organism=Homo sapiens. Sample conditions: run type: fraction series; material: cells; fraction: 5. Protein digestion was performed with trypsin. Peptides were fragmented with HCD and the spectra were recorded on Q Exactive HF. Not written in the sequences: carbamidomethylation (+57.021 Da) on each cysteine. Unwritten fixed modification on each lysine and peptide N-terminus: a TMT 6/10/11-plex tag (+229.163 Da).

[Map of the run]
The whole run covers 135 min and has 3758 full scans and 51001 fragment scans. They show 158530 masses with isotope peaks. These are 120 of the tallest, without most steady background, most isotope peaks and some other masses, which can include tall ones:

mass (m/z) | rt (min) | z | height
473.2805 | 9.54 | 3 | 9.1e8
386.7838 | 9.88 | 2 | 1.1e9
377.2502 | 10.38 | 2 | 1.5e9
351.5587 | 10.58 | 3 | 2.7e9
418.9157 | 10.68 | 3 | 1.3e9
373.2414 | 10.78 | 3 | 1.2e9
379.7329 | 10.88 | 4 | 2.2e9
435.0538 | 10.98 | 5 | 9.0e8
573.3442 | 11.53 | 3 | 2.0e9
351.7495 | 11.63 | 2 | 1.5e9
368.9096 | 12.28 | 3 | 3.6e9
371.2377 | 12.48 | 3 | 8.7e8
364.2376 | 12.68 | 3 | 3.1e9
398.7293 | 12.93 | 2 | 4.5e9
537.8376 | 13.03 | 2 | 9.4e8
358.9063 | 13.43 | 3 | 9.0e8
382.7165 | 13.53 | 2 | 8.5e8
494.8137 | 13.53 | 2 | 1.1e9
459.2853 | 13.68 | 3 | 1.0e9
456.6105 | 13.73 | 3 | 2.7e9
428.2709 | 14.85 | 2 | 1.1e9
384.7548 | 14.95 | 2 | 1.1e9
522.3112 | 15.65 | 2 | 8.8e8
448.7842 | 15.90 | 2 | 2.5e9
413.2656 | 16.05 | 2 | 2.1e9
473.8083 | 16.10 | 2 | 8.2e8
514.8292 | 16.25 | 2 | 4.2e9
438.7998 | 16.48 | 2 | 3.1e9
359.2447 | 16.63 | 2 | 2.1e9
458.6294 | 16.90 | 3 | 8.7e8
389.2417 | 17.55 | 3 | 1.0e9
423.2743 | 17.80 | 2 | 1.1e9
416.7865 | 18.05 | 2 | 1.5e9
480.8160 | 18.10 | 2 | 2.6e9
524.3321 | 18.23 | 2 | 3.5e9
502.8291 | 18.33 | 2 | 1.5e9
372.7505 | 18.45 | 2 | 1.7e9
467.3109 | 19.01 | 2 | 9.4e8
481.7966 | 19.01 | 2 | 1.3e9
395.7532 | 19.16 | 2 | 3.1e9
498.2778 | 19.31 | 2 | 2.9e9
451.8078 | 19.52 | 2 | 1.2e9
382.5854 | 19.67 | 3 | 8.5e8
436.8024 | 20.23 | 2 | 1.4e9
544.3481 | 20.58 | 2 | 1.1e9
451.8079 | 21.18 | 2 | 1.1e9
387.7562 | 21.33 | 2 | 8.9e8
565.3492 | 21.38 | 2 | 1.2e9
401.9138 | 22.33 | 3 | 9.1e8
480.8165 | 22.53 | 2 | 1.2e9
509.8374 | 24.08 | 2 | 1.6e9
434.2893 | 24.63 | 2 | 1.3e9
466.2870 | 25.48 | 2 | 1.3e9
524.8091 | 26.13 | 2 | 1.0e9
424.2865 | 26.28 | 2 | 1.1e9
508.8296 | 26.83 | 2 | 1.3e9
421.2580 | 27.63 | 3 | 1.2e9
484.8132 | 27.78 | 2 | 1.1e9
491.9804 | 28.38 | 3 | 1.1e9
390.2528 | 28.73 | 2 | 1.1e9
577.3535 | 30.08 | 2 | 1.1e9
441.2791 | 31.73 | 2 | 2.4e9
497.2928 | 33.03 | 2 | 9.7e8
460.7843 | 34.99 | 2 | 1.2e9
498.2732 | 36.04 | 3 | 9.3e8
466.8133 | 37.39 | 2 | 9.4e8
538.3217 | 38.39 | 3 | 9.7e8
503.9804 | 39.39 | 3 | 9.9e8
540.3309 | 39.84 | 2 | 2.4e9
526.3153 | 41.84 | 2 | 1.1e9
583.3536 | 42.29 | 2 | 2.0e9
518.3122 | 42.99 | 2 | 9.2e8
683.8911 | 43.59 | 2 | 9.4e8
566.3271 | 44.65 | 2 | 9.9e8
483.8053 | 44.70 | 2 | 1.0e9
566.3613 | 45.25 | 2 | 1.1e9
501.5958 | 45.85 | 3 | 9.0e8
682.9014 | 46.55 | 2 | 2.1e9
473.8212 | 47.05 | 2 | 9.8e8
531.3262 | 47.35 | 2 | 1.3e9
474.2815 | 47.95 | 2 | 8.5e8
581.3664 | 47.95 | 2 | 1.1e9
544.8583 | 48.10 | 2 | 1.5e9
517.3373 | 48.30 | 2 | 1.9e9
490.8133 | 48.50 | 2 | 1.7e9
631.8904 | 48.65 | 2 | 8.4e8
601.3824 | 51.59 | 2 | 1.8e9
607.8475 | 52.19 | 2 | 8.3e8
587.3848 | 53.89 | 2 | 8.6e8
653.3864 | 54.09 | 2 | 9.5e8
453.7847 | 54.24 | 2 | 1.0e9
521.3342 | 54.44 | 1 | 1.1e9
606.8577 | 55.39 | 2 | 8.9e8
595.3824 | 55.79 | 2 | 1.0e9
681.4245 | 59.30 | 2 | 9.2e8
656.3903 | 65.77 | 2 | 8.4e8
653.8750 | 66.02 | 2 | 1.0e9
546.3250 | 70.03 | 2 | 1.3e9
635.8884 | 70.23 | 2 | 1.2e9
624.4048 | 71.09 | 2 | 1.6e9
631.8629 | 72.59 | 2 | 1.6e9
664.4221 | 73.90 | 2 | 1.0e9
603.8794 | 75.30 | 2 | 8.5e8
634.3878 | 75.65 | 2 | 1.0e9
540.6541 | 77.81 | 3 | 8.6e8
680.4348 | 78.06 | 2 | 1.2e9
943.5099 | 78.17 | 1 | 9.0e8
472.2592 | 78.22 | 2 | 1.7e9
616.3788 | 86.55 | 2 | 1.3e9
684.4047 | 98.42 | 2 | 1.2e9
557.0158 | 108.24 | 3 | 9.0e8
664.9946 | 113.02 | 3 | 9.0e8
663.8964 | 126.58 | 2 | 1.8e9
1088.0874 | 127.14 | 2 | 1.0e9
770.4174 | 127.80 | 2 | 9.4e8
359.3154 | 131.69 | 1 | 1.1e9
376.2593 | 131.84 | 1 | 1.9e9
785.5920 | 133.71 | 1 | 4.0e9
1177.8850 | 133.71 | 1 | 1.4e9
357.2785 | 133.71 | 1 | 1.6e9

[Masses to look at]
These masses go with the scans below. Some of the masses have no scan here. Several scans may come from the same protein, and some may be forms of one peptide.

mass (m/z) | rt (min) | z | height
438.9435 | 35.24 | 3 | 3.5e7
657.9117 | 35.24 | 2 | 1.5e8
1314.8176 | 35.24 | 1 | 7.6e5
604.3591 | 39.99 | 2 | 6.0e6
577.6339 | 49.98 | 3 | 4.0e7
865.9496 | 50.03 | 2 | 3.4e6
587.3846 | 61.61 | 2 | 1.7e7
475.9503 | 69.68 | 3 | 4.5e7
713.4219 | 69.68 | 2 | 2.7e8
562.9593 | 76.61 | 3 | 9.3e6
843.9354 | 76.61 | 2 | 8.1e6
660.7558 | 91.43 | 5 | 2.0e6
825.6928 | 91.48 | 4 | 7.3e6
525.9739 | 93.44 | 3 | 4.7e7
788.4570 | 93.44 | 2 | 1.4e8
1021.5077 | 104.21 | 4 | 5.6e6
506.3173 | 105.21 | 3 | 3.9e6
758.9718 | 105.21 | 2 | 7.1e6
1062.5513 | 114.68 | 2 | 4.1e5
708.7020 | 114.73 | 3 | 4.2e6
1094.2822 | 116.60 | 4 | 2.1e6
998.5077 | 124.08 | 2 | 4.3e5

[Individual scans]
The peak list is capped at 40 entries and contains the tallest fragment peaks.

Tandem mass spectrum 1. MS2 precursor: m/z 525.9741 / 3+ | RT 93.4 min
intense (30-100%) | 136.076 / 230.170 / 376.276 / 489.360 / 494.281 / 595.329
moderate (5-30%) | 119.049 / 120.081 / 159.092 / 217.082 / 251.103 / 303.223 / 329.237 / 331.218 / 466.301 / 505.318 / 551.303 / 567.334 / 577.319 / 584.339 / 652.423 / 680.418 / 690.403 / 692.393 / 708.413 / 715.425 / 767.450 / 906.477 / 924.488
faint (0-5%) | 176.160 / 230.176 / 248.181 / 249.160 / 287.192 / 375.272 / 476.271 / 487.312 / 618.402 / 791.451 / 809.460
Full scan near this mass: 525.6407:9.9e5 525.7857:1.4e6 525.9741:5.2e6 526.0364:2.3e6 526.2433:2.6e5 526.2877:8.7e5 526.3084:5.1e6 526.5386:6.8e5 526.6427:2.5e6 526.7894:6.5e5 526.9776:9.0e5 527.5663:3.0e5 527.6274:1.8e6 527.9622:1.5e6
Putative peptide: TYTLTDYLK
Est. probability: 99%
Also possible: nothing close
From: Dipeptidyl peptidase 4 (DPP4, P27487)
Annotation:
* 136.076 = Imm-Y
* 217.082 = internal-TD
* 230.170 = whole tag
* 303.223 = a1
* 331.218 = b1
* 376.276 = y1
* 476.271 = b2-18
* 489.360 = y2
* 494.281 = b2
* 567.334 = a3
* 577.319 = b3-18
* 595.329 = b3
* 652.423 = y3
* 680.418 = a4
* 690.403 = b4-18
* 708.413 = b4
* 767.450 = y4
* 791.451 = b5-18
* 809.460 = b5
* 906.477 = b6-18
* 924.488 = b6

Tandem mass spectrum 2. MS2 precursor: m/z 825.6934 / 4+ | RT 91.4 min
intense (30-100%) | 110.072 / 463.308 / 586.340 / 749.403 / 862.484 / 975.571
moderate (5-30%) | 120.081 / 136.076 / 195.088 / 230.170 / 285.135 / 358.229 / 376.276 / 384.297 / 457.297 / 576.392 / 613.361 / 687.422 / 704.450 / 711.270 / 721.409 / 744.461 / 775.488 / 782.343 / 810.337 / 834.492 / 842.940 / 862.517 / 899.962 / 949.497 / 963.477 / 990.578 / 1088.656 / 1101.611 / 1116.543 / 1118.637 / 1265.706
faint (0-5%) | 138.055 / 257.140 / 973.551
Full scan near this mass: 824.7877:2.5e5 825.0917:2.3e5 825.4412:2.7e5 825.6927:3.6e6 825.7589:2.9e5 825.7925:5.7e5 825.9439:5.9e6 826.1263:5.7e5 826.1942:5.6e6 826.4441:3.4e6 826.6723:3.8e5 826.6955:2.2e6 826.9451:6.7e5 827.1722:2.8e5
Putative peptide: QVEYLLIHGTADDNVHFQQSAQISK
Est. probability: 99%
Also possible: nothing close
From: Dipeptidyl peptidase 4 (DPP4, P27487)
Annotation:
* 110.072 = Imm-H
* 120.081 = Imm-F
* 136.076 = Imm-Y
* 195.088 = internal-HG
* 230.170 = whole tag
* 257.140 = internal-HF-28
* 285.135 = internal-HF
* 358.229 = b1
* 376.276 = y1
* 457.297 = b2
* 463.308 = y2
* 576.392 = y3
* 586.340 = b3
* 613.361 = b8^2
* 687.422 = y4-17
* 704.450 = y4
* 721.409 = a4
* 749.403 = b4
* 775.488 = y5
* 834.492 = a5
* 842.940 = b13^2
* 862.484 = b5
* 862.517 = y6
* 899.962 = b14^2
* 949.497 = b15^2
* 973.551 = y7-17
* 975.571 = b6
* 990.578 = y7
* 1088.656 = b7
* 1101.611 = y8-17
* 1118.637 = y8
* 1265.706 = y9

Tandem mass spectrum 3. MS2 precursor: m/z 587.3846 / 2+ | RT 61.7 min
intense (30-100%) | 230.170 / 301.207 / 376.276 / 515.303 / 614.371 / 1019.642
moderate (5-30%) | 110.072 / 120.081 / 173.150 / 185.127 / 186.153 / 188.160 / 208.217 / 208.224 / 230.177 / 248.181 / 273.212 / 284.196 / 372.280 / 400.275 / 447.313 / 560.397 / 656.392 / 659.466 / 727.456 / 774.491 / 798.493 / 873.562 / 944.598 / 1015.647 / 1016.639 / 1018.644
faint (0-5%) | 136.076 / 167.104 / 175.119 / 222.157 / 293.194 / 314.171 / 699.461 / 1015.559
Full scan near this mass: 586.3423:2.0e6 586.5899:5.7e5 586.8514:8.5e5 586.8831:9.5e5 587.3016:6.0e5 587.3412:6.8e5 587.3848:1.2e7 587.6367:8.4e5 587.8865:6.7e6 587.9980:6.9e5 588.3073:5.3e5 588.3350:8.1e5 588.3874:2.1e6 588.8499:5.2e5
Putative peptide: AVDVLAK
Est. probability: 99%
Also possible: nothing close
From: Monofunctional C1-tetrahydrofolate synthase, mitochondrial (MTHFD1L, Q6UB35)
Annotation:
* 185.127 = internal-LA
* 230.170 = whole tag
* 273.212 = a1
* 284.196 = internal-VLA
* 301.207 = b1
* 314.171 = internal-VDV
* 372.280 = a2
* 376.276 = y1
* 400.275 = b2
* 447.313 = y2
* 515.303 = b3
* 560.397 = y3
* 614.371 = b4
* 659.466 = y4
* 699.461 = a5
* 727.456 = b5
* 774.491 = y5
* 798.493 = b6
* 873.562 = y6

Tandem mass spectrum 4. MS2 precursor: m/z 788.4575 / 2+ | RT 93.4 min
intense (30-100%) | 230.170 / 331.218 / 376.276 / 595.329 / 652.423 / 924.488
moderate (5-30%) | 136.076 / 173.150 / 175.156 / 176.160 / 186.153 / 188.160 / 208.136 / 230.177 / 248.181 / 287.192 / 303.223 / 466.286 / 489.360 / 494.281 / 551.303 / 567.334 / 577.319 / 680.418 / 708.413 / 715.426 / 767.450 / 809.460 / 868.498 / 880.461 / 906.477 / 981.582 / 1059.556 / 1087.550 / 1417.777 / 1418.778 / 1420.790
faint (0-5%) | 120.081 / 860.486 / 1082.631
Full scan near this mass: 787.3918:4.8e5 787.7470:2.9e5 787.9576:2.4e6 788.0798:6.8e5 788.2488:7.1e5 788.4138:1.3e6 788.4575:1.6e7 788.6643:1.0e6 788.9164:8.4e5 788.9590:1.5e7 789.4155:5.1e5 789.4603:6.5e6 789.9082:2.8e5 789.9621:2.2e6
Same neutral mass as scan 1, in a different charge state and at about the same time. Shared peaks include that scan's b3, b4, b5, b6, y1, y2, y3 and y4.
Putative peptide: TYTLTDYLK
Est. probability: 99%
Also possible: nothing close
From: Dipeptidyl peptidase 4 (DPP4, P27487)
Annotation:
* 136.076 = Imm-Y
* 230.170 = whole tag
* 303.223 = a1
* 331.218 = b1
* 376.276 = y1
* 466.286 = a2
* 489.360 = y2
* 494.281 = b2
* 567.334 = a3
* 577.319 = b3-18
* 595.329 = b3
* 652.423 = y3
* 680.418 = a4
* 708.413 = b4
* 767.450 = y4
* 809.460 = b5
* 868.498 = y5
* 906.477 = b6-18
* 924.488 = b6
* 981.582 = y6
* 1059.556 = a7
* 1082.631 = y7
* 1087.550 = b7

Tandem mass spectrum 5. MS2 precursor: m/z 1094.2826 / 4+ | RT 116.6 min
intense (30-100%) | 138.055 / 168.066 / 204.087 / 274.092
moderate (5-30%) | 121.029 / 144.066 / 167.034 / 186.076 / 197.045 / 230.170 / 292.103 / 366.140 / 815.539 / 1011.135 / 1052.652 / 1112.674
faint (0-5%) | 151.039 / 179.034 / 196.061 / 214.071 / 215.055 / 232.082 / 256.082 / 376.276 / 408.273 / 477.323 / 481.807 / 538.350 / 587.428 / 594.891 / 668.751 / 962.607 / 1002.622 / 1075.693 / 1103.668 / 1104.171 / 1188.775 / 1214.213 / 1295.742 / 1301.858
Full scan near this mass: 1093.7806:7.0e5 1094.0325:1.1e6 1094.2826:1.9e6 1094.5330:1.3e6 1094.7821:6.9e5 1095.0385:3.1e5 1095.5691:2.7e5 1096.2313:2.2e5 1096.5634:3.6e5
Putative peptide: KLDFIILNETK with an N-glycan of about 2353 Da, composition not settled
Est. probability: 90%
Also possible: nothing close
From: Dipeptidyl peptidase 4 (DPP4, P27487)
Annotation:
* 138.055 = ox HexNAc fragment
* 144.066 = ox HexNAc fragment
* 168.066 = ox HexNAc-2H2O
* 186.076 = ox HexNAc-H2O
* 204.087 = ox HexNAc
* 230.170 = whole tag
* 366.140 = ox HexHexNAc
* 376.276 = y1
* 408.273 = b3^2
* 477.323 = y2
* 481.807 = b4^2
* 538.350 = b5^2
* 587.428 = b1
* 594.891 = b6^2
* 815.539 = b3
* 962.607 = b4
* 1011.135 = Y0^2
* 1075.693 = b5
* 1112.674 = Y1^2
* 1188.775 = b6
* 1214.213 = Y2^2
* 1301.858 = b7

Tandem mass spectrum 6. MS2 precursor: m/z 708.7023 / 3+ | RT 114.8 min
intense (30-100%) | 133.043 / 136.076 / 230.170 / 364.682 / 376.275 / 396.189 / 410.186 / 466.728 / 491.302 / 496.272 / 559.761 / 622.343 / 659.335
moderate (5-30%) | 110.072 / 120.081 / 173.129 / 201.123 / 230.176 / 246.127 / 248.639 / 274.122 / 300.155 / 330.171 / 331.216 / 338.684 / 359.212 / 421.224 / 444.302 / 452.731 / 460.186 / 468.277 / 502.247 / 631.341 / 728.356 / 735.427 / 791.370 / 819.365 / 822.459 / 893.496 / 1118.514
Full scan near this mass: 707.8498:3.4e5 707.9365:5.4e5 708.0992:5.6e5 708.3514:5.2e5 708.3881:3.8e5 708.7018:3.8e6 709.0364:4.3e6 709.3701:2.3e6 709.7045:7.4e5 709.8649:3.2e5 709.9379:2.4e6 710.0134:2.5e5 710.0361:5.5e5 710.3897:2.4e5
Putative peptide: EHYCLADLASLMDK
Est. probability: 99%
Also possible: nothing close
From: Small ribosomal subunit protein mS27 (MRPS27, Q92552)
Annotation:
* 110.072 = Imm-H
* 133.043 = Imm-C(cam)
* 136.076 = Imm-Y
* 173.129 = internal-SL-28
* 201.123 = internal-SL
* 230.170 = whole tag
* 246.127 = internal-CL-28
* 248.639 = b2^2
* 274.122 = internal-CL
* 300.155 = internal-LAD
* 330.171 = b3^2
* 331.216 = a1
* 359.212 = b1
* 376.275 = y1
* 410.186 = b4^2
* 460.186 = internal-CLAD
* 466.728 = b5^2
* 468.277 = a2
* 491.302 = y2
* 496.272 = b2
* 502.247 = b6^2
* 559.761 = b7^2
* 622.343 = y3
* 631.341 = a3
* 659.335 = b3
* 735.427 = y4
* 791.370 = a4
* 819.365 = b4
* 822.459 = y5
* 893.496 = y6
* 1118.514 = b7

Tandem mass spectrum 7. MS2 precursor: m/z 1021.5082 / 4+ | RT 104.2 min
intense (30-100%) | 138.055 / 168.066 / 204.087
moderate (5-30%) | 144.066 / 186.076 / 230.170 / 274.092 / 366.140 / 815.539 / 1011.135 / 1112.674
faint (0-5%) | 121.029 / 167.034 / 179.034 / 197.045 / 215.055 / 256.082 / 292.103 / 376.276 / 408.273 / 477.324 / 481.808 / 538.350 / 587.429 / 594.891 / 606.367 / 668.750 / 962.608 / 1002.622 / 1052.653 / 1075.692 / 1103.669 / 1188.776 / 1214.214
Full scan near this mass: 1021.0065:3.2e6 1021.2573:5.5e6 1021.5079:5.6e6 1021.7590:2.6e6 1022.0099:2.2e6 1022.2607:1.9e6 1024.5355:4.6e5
Putative peptide: KLDFIILNETK carrying about 2061 Da of N-glycan of unsettled composition, taking the precursor as the M+1 isotope peak
Est. probability: 90%
Also possible: nothing close
From: Dipeptidyl peptidase 4 (DPP4, P27487)
Annotation:
* 138.055 = ox HexNAc fragment
* 144.066 = ox HexNAc fragment
* 168.066 = ox HexNAc-2H2O
* 186.076 = ox HexNAc-H2O
* 204.087 = ox HexNAc
* 230.170 = whole tag
* 366.140 = ox HexHexNAc
* 376.276 = y1
* 408.273 = b3^2
* 477.324 = y2
* 481.808 = b4^2
* 538.350 = b5^2
* 587.429 = b1
* 594.891 = b6^2
* 606.367 = y3
* 815.539 = b3
* 962.608 = b4
* 1011.135 = Y0^2
* 1075.692 = b5
* 1112.674 = Y1^2
* 1188.776 = b6
* 1214.214 = Y2^2

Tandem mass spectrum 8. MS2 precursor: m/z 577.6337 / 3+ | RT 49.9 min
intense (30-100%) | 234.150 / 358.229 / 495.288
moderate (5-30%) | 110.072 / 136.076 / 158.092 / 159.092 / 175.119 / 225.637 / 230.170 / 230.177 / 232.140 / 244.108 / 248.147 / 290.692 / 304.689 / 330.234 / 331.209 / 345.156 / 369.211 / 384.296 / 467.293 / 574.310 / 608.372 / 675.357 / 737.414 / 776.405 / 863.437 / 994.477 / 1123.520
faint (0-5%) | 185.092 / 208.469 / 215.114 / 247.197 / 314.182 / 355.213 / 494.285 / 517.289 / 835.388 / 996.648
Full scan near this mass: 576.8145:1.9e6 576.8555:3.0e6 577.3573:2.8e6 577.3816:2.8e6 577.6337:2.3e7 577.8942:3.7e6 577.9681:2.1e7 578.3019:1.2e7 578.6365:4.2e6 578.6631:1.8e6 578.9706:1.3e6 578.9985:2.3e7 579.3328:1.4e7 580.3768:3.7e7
Putative peptide: QHIEMSTTGWVGR
Est. probability: 99%
Also possible: nothing close
From: Dipeptidyl peptidase 4 (DPP4, P27487)
Annotation:
* 110.072 = Imm-H
* 158.092 = y1-17
* 159.092 = Imm-W
* 175.119 = y1
* 215.114 = y2-17
* 230.170 = whole tag
* 232.140 = y2
* 244.108 = internal-GW
* 248.147 = b2^2
* 304.689 = b3^2
* 314.182 = y3-17
* 330.234 = a1
* 331.209 = y3
* 345.156 = internal-TGW
* 358.229 = b1
* 369.211 = b4^2
* 467.293 = a2
* 495.288 = b2
* 517.289 = y4
* 574.310 = y5
* 608.372 = b3
* 675.357 = y6
* 737.414 = b4
* 776.405 = y7
* 863.437 = y8
* 994.477 = y9
* 1123.520 = y10

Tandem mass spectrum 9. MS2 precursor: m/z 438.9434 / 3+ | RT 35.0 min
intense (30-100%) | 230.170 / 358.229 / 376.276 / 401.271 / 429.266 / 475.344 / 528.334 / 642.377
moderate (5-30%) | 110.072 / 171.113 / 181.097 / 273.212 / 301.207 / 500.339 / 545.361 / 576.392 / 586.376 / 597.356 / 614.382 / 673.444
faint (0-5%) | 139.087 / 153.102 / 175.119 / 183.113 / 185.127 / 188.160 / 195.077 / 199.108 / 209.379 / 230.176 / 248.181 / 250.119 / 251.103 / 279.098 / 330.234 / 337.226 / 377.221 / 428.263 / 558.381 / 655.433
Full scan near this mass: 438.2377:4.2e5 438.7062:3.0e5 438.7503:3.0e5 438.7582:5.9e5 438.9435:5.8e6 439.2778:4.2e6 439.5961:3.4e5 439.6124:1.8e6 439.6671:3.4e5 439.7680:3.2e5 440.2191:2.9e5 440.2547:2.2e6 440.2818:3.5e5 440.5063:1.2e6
Putative peptide: AGAVNPTVK
Est. probability: 99%
Also possible: nothing close
From: Dipeptidyl peptidase 4 (DPP4, P27487)
Annotation:
* 171.113 = internal-AV
* 181.097 = internal-PT-18
* 199.108 = internal-PT
* 230.170 = whole tag
* 273.212 = a1
* 301.207 = b1
* 330.234 = a2
* 337.226 = y4^2
* 358.229 = b2
* 376.276 = y1
* 401.271 = a3
* 429.266 = b3
* 475.344 = y2
* 500.339 = a4
* 528.334 = b4
* 558.381 = y3-18
* 576.392 = y3
* 614.382 = a5
* 642.377 = b5
* 655.433 = y4-18
* 673.444 = y4

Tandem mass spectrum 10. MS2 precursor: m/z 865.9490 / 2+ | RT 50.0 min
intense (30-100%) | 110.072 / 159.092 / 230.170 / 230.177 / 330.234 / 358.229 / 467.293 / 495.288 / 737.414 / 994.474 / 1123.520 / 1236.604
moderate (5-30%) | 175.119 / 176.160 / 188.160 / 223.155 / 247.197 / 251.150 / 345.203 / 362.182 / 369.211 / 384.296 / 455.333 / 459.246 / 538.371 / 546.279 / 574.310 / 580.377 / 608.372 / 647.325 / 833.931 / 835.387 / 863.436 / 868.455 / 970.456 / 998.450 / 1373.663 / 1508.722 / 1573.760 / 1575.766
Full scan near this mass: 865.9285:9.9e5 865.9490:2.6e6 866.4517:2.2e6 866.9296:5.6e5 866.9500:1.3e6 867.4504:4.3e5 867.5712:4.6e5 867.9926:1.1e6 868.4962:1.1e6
The same neutral mass as scan 8, at another charge and at about the same time. Recurring here: scan 8's b2, b3, b4, y1, y5, y8, y9 and y10.
Putative peptide: QHIEMSTTGWVGR
Est. probability: 99%
Also possible: nothing close
From: Dipeptidyl peptidase 4 (DPP4, P27487)
Annotation:
* 110.072 = Imm-H
* 159.092 = Imm-W
* 175.119 = y1
* 223.155 = internal-HI-28
* 230.170 = whole tag
* 251.150 = internal-HI
* 330.234 = a1
* 358.229 = b1
* 467.293 = a2
* 495.288 = b2
* 574.310 = y5
* 580.377 = a3
* 608.372 = b3
* 737.414 = b4
* 863.436 = y8
* 868.455 = b5
* 994.474 = y9
* 1123.520 = y10
* 1236.604 = y11
* 1373.663 = y12

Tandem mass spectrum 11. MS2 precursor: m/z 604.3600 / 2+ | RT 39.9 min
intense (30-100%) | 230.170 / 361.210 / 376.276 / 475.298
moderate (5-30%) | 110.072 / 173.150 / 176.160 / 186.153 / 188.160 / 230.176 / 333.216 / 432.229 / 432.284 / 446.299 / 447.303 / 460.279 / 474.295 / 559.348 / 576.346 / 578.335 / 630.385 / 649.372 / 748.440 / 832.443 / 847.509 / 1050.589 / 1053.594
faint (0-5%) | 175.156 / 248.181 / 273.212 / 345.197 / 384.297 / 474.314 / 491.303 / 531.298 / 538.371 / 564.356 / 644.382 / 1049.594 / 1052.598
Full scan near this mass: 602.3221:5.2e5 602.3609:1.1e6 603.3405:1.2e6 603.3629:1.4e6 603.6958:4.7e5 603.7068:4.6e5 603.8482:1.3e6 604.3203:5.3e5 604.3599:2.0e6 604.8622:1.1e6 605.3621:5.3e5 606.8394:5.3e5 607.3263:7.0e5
Putative peptide: MVVASDK
Est. probability: 99%
Also possible: nothing close
From: Monofunctional C1-tetrahydrofolate synthase, mitochondrial (MTHFD1L, Q6UB35)
Annotation:
* 230.170 = whole tag
* 333.216 = a1
* 361.210 = b1
* 376.276 = y1
* 432.284 = a2
* 460.279 = b2
* 491.303 = y2
* 559.348 = b3
* 578.335 = y3
* 630.385 = b4
* 649.372 = y4
* 748.440 = y5
* 832.443 = b6
* 847.509 = y6

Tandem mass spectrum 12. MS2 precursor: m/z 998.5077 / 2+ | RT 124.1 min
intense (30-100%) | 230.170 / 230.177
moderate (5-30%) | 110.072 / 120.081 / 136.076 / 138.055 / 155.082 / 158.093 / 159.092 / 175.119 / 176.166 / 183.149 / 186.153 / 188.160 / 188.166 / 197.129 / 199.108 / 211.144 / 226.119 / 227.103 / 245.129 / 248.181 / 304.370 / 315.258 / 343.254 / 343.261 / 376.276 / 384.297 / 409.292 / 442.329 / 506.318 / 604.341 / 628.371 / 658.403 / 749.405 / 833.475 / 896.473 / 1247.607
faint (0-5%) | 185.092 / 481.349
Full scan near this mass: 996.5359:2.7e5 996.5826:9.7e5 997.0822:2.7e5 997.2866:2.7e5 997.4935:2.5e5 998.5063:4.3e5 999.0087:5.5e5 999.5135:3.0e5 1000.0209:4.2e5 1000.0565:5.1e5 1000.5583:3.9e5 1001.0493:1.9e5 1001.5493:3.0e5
Putative peptide: LYQDFYAFDLSGATR
Est. probability: 90%
Also possible: nothing close
From: Integrator complex assembly factor WDR73 (WDR73, Q6P4I2)
Annotation:
* 120.081 = Imm-F
* 136.076 = Imm-Y
* 158.093 = y1-17
* 175.119 = y1
* 230.170 = whole tag
* 315.258 = a1
* 343.254 = b1
* 506.318 = b2
* 604.341 = y6
* 749.405 = b4
* 896.473 = b5
* 1247.607 = y11

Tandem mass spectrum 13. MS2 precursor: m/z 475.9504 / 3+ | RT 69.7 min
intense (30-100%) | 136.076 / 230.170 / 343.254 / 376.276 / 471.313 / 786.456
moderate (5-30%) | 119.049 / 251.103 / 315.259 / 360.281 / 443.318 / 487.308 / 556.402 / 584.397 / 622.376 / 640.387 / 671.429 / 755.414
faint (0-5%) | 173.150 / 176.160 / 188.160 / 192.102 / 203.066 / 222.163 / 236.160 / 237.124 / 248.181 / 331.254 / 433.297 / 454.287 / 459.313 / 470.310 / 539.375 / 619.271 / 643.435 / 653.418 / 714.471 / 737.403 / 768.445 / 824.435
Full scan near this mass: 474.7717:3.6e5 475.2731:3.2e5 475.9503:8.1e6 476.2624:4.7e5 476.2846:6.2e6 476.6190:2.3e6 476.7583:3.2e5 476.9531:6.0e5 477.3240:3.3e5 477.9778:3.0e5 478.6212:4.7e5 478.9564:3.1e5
Putative peptide: IQLSDYTK
Est. probability: 99%
Also possible: nothing close
From: Dipeptidyl peptidase 4 (DPP4, P27487)
Annotation:
* 136.076 = Imm-Y
* 203.066 = internal-SD
* 230.170 = whole tag
* 315.259 = a1
* 343.254 = b1
* 376.276 = y1
* 443.318 = a2
* 454.287 = b2-17
* 459.313 = y2-18
* 471.313 = b2
* 556.402 = a3
* 584.397 = b3
* 622.376 = y3-18
* 640.387 = y3
* 643.435 = a4
* 653.418 = b4-18
* 671.429 = b4
* 737.403 = y4-18
* 755.414 = y4
* 768.445 = b5-18
* 786.456 = b5
* 824.435 = y5-18

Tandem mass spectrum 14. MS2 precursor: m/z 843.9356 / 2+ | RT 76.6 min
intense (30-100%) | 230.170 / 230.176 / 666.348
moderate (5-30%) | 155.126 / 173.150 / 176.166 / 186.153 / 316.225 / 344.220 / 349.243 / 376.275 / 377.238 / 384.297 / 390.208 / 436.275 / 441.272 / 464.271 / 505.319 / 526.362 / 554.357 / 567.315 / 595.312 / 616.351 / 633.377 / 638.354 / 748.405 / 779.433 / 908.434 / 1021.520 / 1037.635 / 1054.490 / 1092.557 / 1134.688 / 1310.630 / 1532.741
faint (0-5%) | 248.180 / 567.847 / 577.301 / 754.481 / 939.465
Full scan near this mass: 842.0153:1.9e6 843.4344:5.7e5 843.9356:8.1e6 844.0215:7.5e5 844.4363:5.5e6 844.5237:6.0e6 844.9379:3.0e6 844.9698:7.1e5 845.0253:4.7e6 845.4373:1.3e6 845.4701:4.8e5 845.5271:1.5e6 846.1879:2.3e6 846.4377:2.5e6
Putative peptide: FSMALCDQEK
Est. probability: 99%
Also possible: nothing close
From: Cytosolic phospholipase A2 (PLA2G4A, P47712)
Annotation:
* 230.170 = whole tag
* 349.243 = a1
* 376.275 = y1
* 377.238 = b1
* 436.275 = a2
* 464.271 = b2
* 505.319 = y2
* 567.315 = a3
* 577.301 = b3-18
* 595.312 = b3
* 616.351 = y3-17
* 633.377 = y3
* 638.354 = a4
* 666.348 = b4
* 748.405 = y4
* 779.433 = b5
* 908.434 = y5
* 939.465 = b6
* 1021.520 = y6
* 1054.490 = b7
* 1092.557 = y7
* 1310.630 = y9

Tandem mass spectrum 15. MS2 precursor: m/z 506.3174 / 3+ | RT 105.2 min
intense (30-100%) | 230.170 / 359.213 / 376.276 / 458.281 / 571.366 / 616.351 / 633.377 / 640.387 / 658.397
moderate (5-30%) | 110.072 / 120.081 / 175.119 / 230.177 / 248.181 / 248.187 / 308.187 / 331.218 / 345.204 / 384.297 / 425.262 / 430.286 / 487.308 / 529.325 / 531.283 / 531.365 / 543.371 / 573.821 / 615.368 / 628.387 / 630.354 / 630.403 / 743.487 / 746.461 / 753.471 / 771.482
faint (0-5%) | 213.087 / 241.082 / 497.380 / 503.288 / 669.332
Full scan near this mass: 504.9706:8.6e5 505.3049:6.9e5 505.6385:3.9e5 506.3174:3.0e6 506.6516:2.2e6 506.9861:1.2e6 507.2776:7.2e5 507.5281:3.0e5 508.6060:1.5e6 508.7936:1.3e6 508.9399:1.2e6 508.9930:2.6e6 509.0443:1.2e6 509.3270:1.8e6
Putative peptide: EVLSLLQEK
Est. probability: 99%
Also possible: nothing close
From: Monofunctional C1-tetrahydrofolate synthase, mitochondrial (MTHFD1L, Q6UB35)
Annotation:
* 230.170 = whole tag
* 308.187 = y3-18^2
* 331.218 = a1
* 359.213 = b1
* 376.276 = y1
* 430.286 = a2
* 458.281 = b2
* 487.308 = y2-18
* 543.371 = a3
* 571.366 = b3
* 615.368 = y3-18
* 616.351 = y3-17
* 630.403 = a4
* 633.377 = y3
* 640.387 = b4-18
* 658.397 = b4
* 743.487 = a5
* 746.461 = y4
* 753.471 = b5-18
* 771.482 = b5

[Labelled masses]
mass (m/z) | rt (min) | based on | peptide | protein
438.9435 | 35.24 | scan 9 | AGAVNPTVK | DPP4
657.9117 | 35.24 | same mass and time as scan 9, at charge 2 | AGAVNPTVK | DPP4
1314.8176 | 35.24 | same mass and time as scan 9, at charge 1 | AGAVNPTVK | DPP4
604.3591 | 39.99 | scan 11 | MVVASDK | MTHFD1L
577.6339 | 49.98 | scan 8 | QHIEMSTTGWVGR | DPP4
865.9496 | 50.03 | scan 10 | QHIEMSTTGWVGR | DPP4
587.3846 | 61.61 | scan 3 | AVDVLAK | MTHFD1L
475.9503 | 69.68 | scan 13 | IQLSDYTK | DPP4
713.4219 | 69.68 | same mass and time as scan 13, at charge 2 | IQLSDYTK | DPP4
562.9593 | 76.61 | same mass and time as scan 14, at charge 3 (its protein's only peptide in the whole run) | FSMALCDQEK | PLA2G4A (rests on one peptide)
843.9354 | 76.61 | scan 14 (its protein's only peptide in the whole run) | FSMALCDQEK | PLA2G4A (rests on one peptide)
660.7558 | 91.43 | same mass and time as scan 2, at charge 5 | QVEYLLIHGTADDNVHFQQSAQISK | DPP4
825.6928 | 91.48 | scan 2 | QVEYLLIHGTADDNVHFQQSAQISK | DPP4
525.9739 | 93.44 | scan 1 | TYTLTDYLK | DPP4
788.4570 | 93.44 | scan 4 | TYTLTDYLK | DPP4
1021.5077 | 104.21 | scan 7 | KLDFIILNETK with an N-glycan of about 2061 Da, composition not settled, taking the precursor as the M+1 isotope peak | DPP4
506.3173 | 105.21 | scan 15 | EVLSLLQEK | MTHFD1L
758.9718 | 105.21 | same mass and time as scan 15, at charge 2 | EVLSLLQEK | MTHFD1L
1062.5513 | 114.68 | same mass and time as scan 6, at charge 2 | EHYCLADLASLMDK | MRPS27
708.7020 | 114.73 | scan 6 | EHYCLADLASLMDK | MRPS27
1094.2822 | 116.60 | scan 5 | KLDFIILNETK, glycosylated (about 2353 Da of glycan, composition uncertain) | DPP4
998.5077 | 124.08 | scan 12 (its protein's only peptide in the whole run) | LYQDFYAFDLSGATR | WDR73 (rests on one peptide)

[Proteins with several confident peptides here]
- Scans 1, 2, 4, 5, 7, 8, 9, 10 and 13: 6 peptides of Dipeptidyl peptidase 4 (DPP4, P27487). These scans cover residues 42-50, 259-267, 344-356, 434-441, 513-523 and 697-721 of its 766 residues.
- Scans 3, 11 and 15: 3 peptides of Monofunctional C1-tetrahydrofolate synthase, mitochondrial (MTHFD1L, Q6UB35). These scans cover residues 84-92, 373-379 and 632-638 of its 978 residues.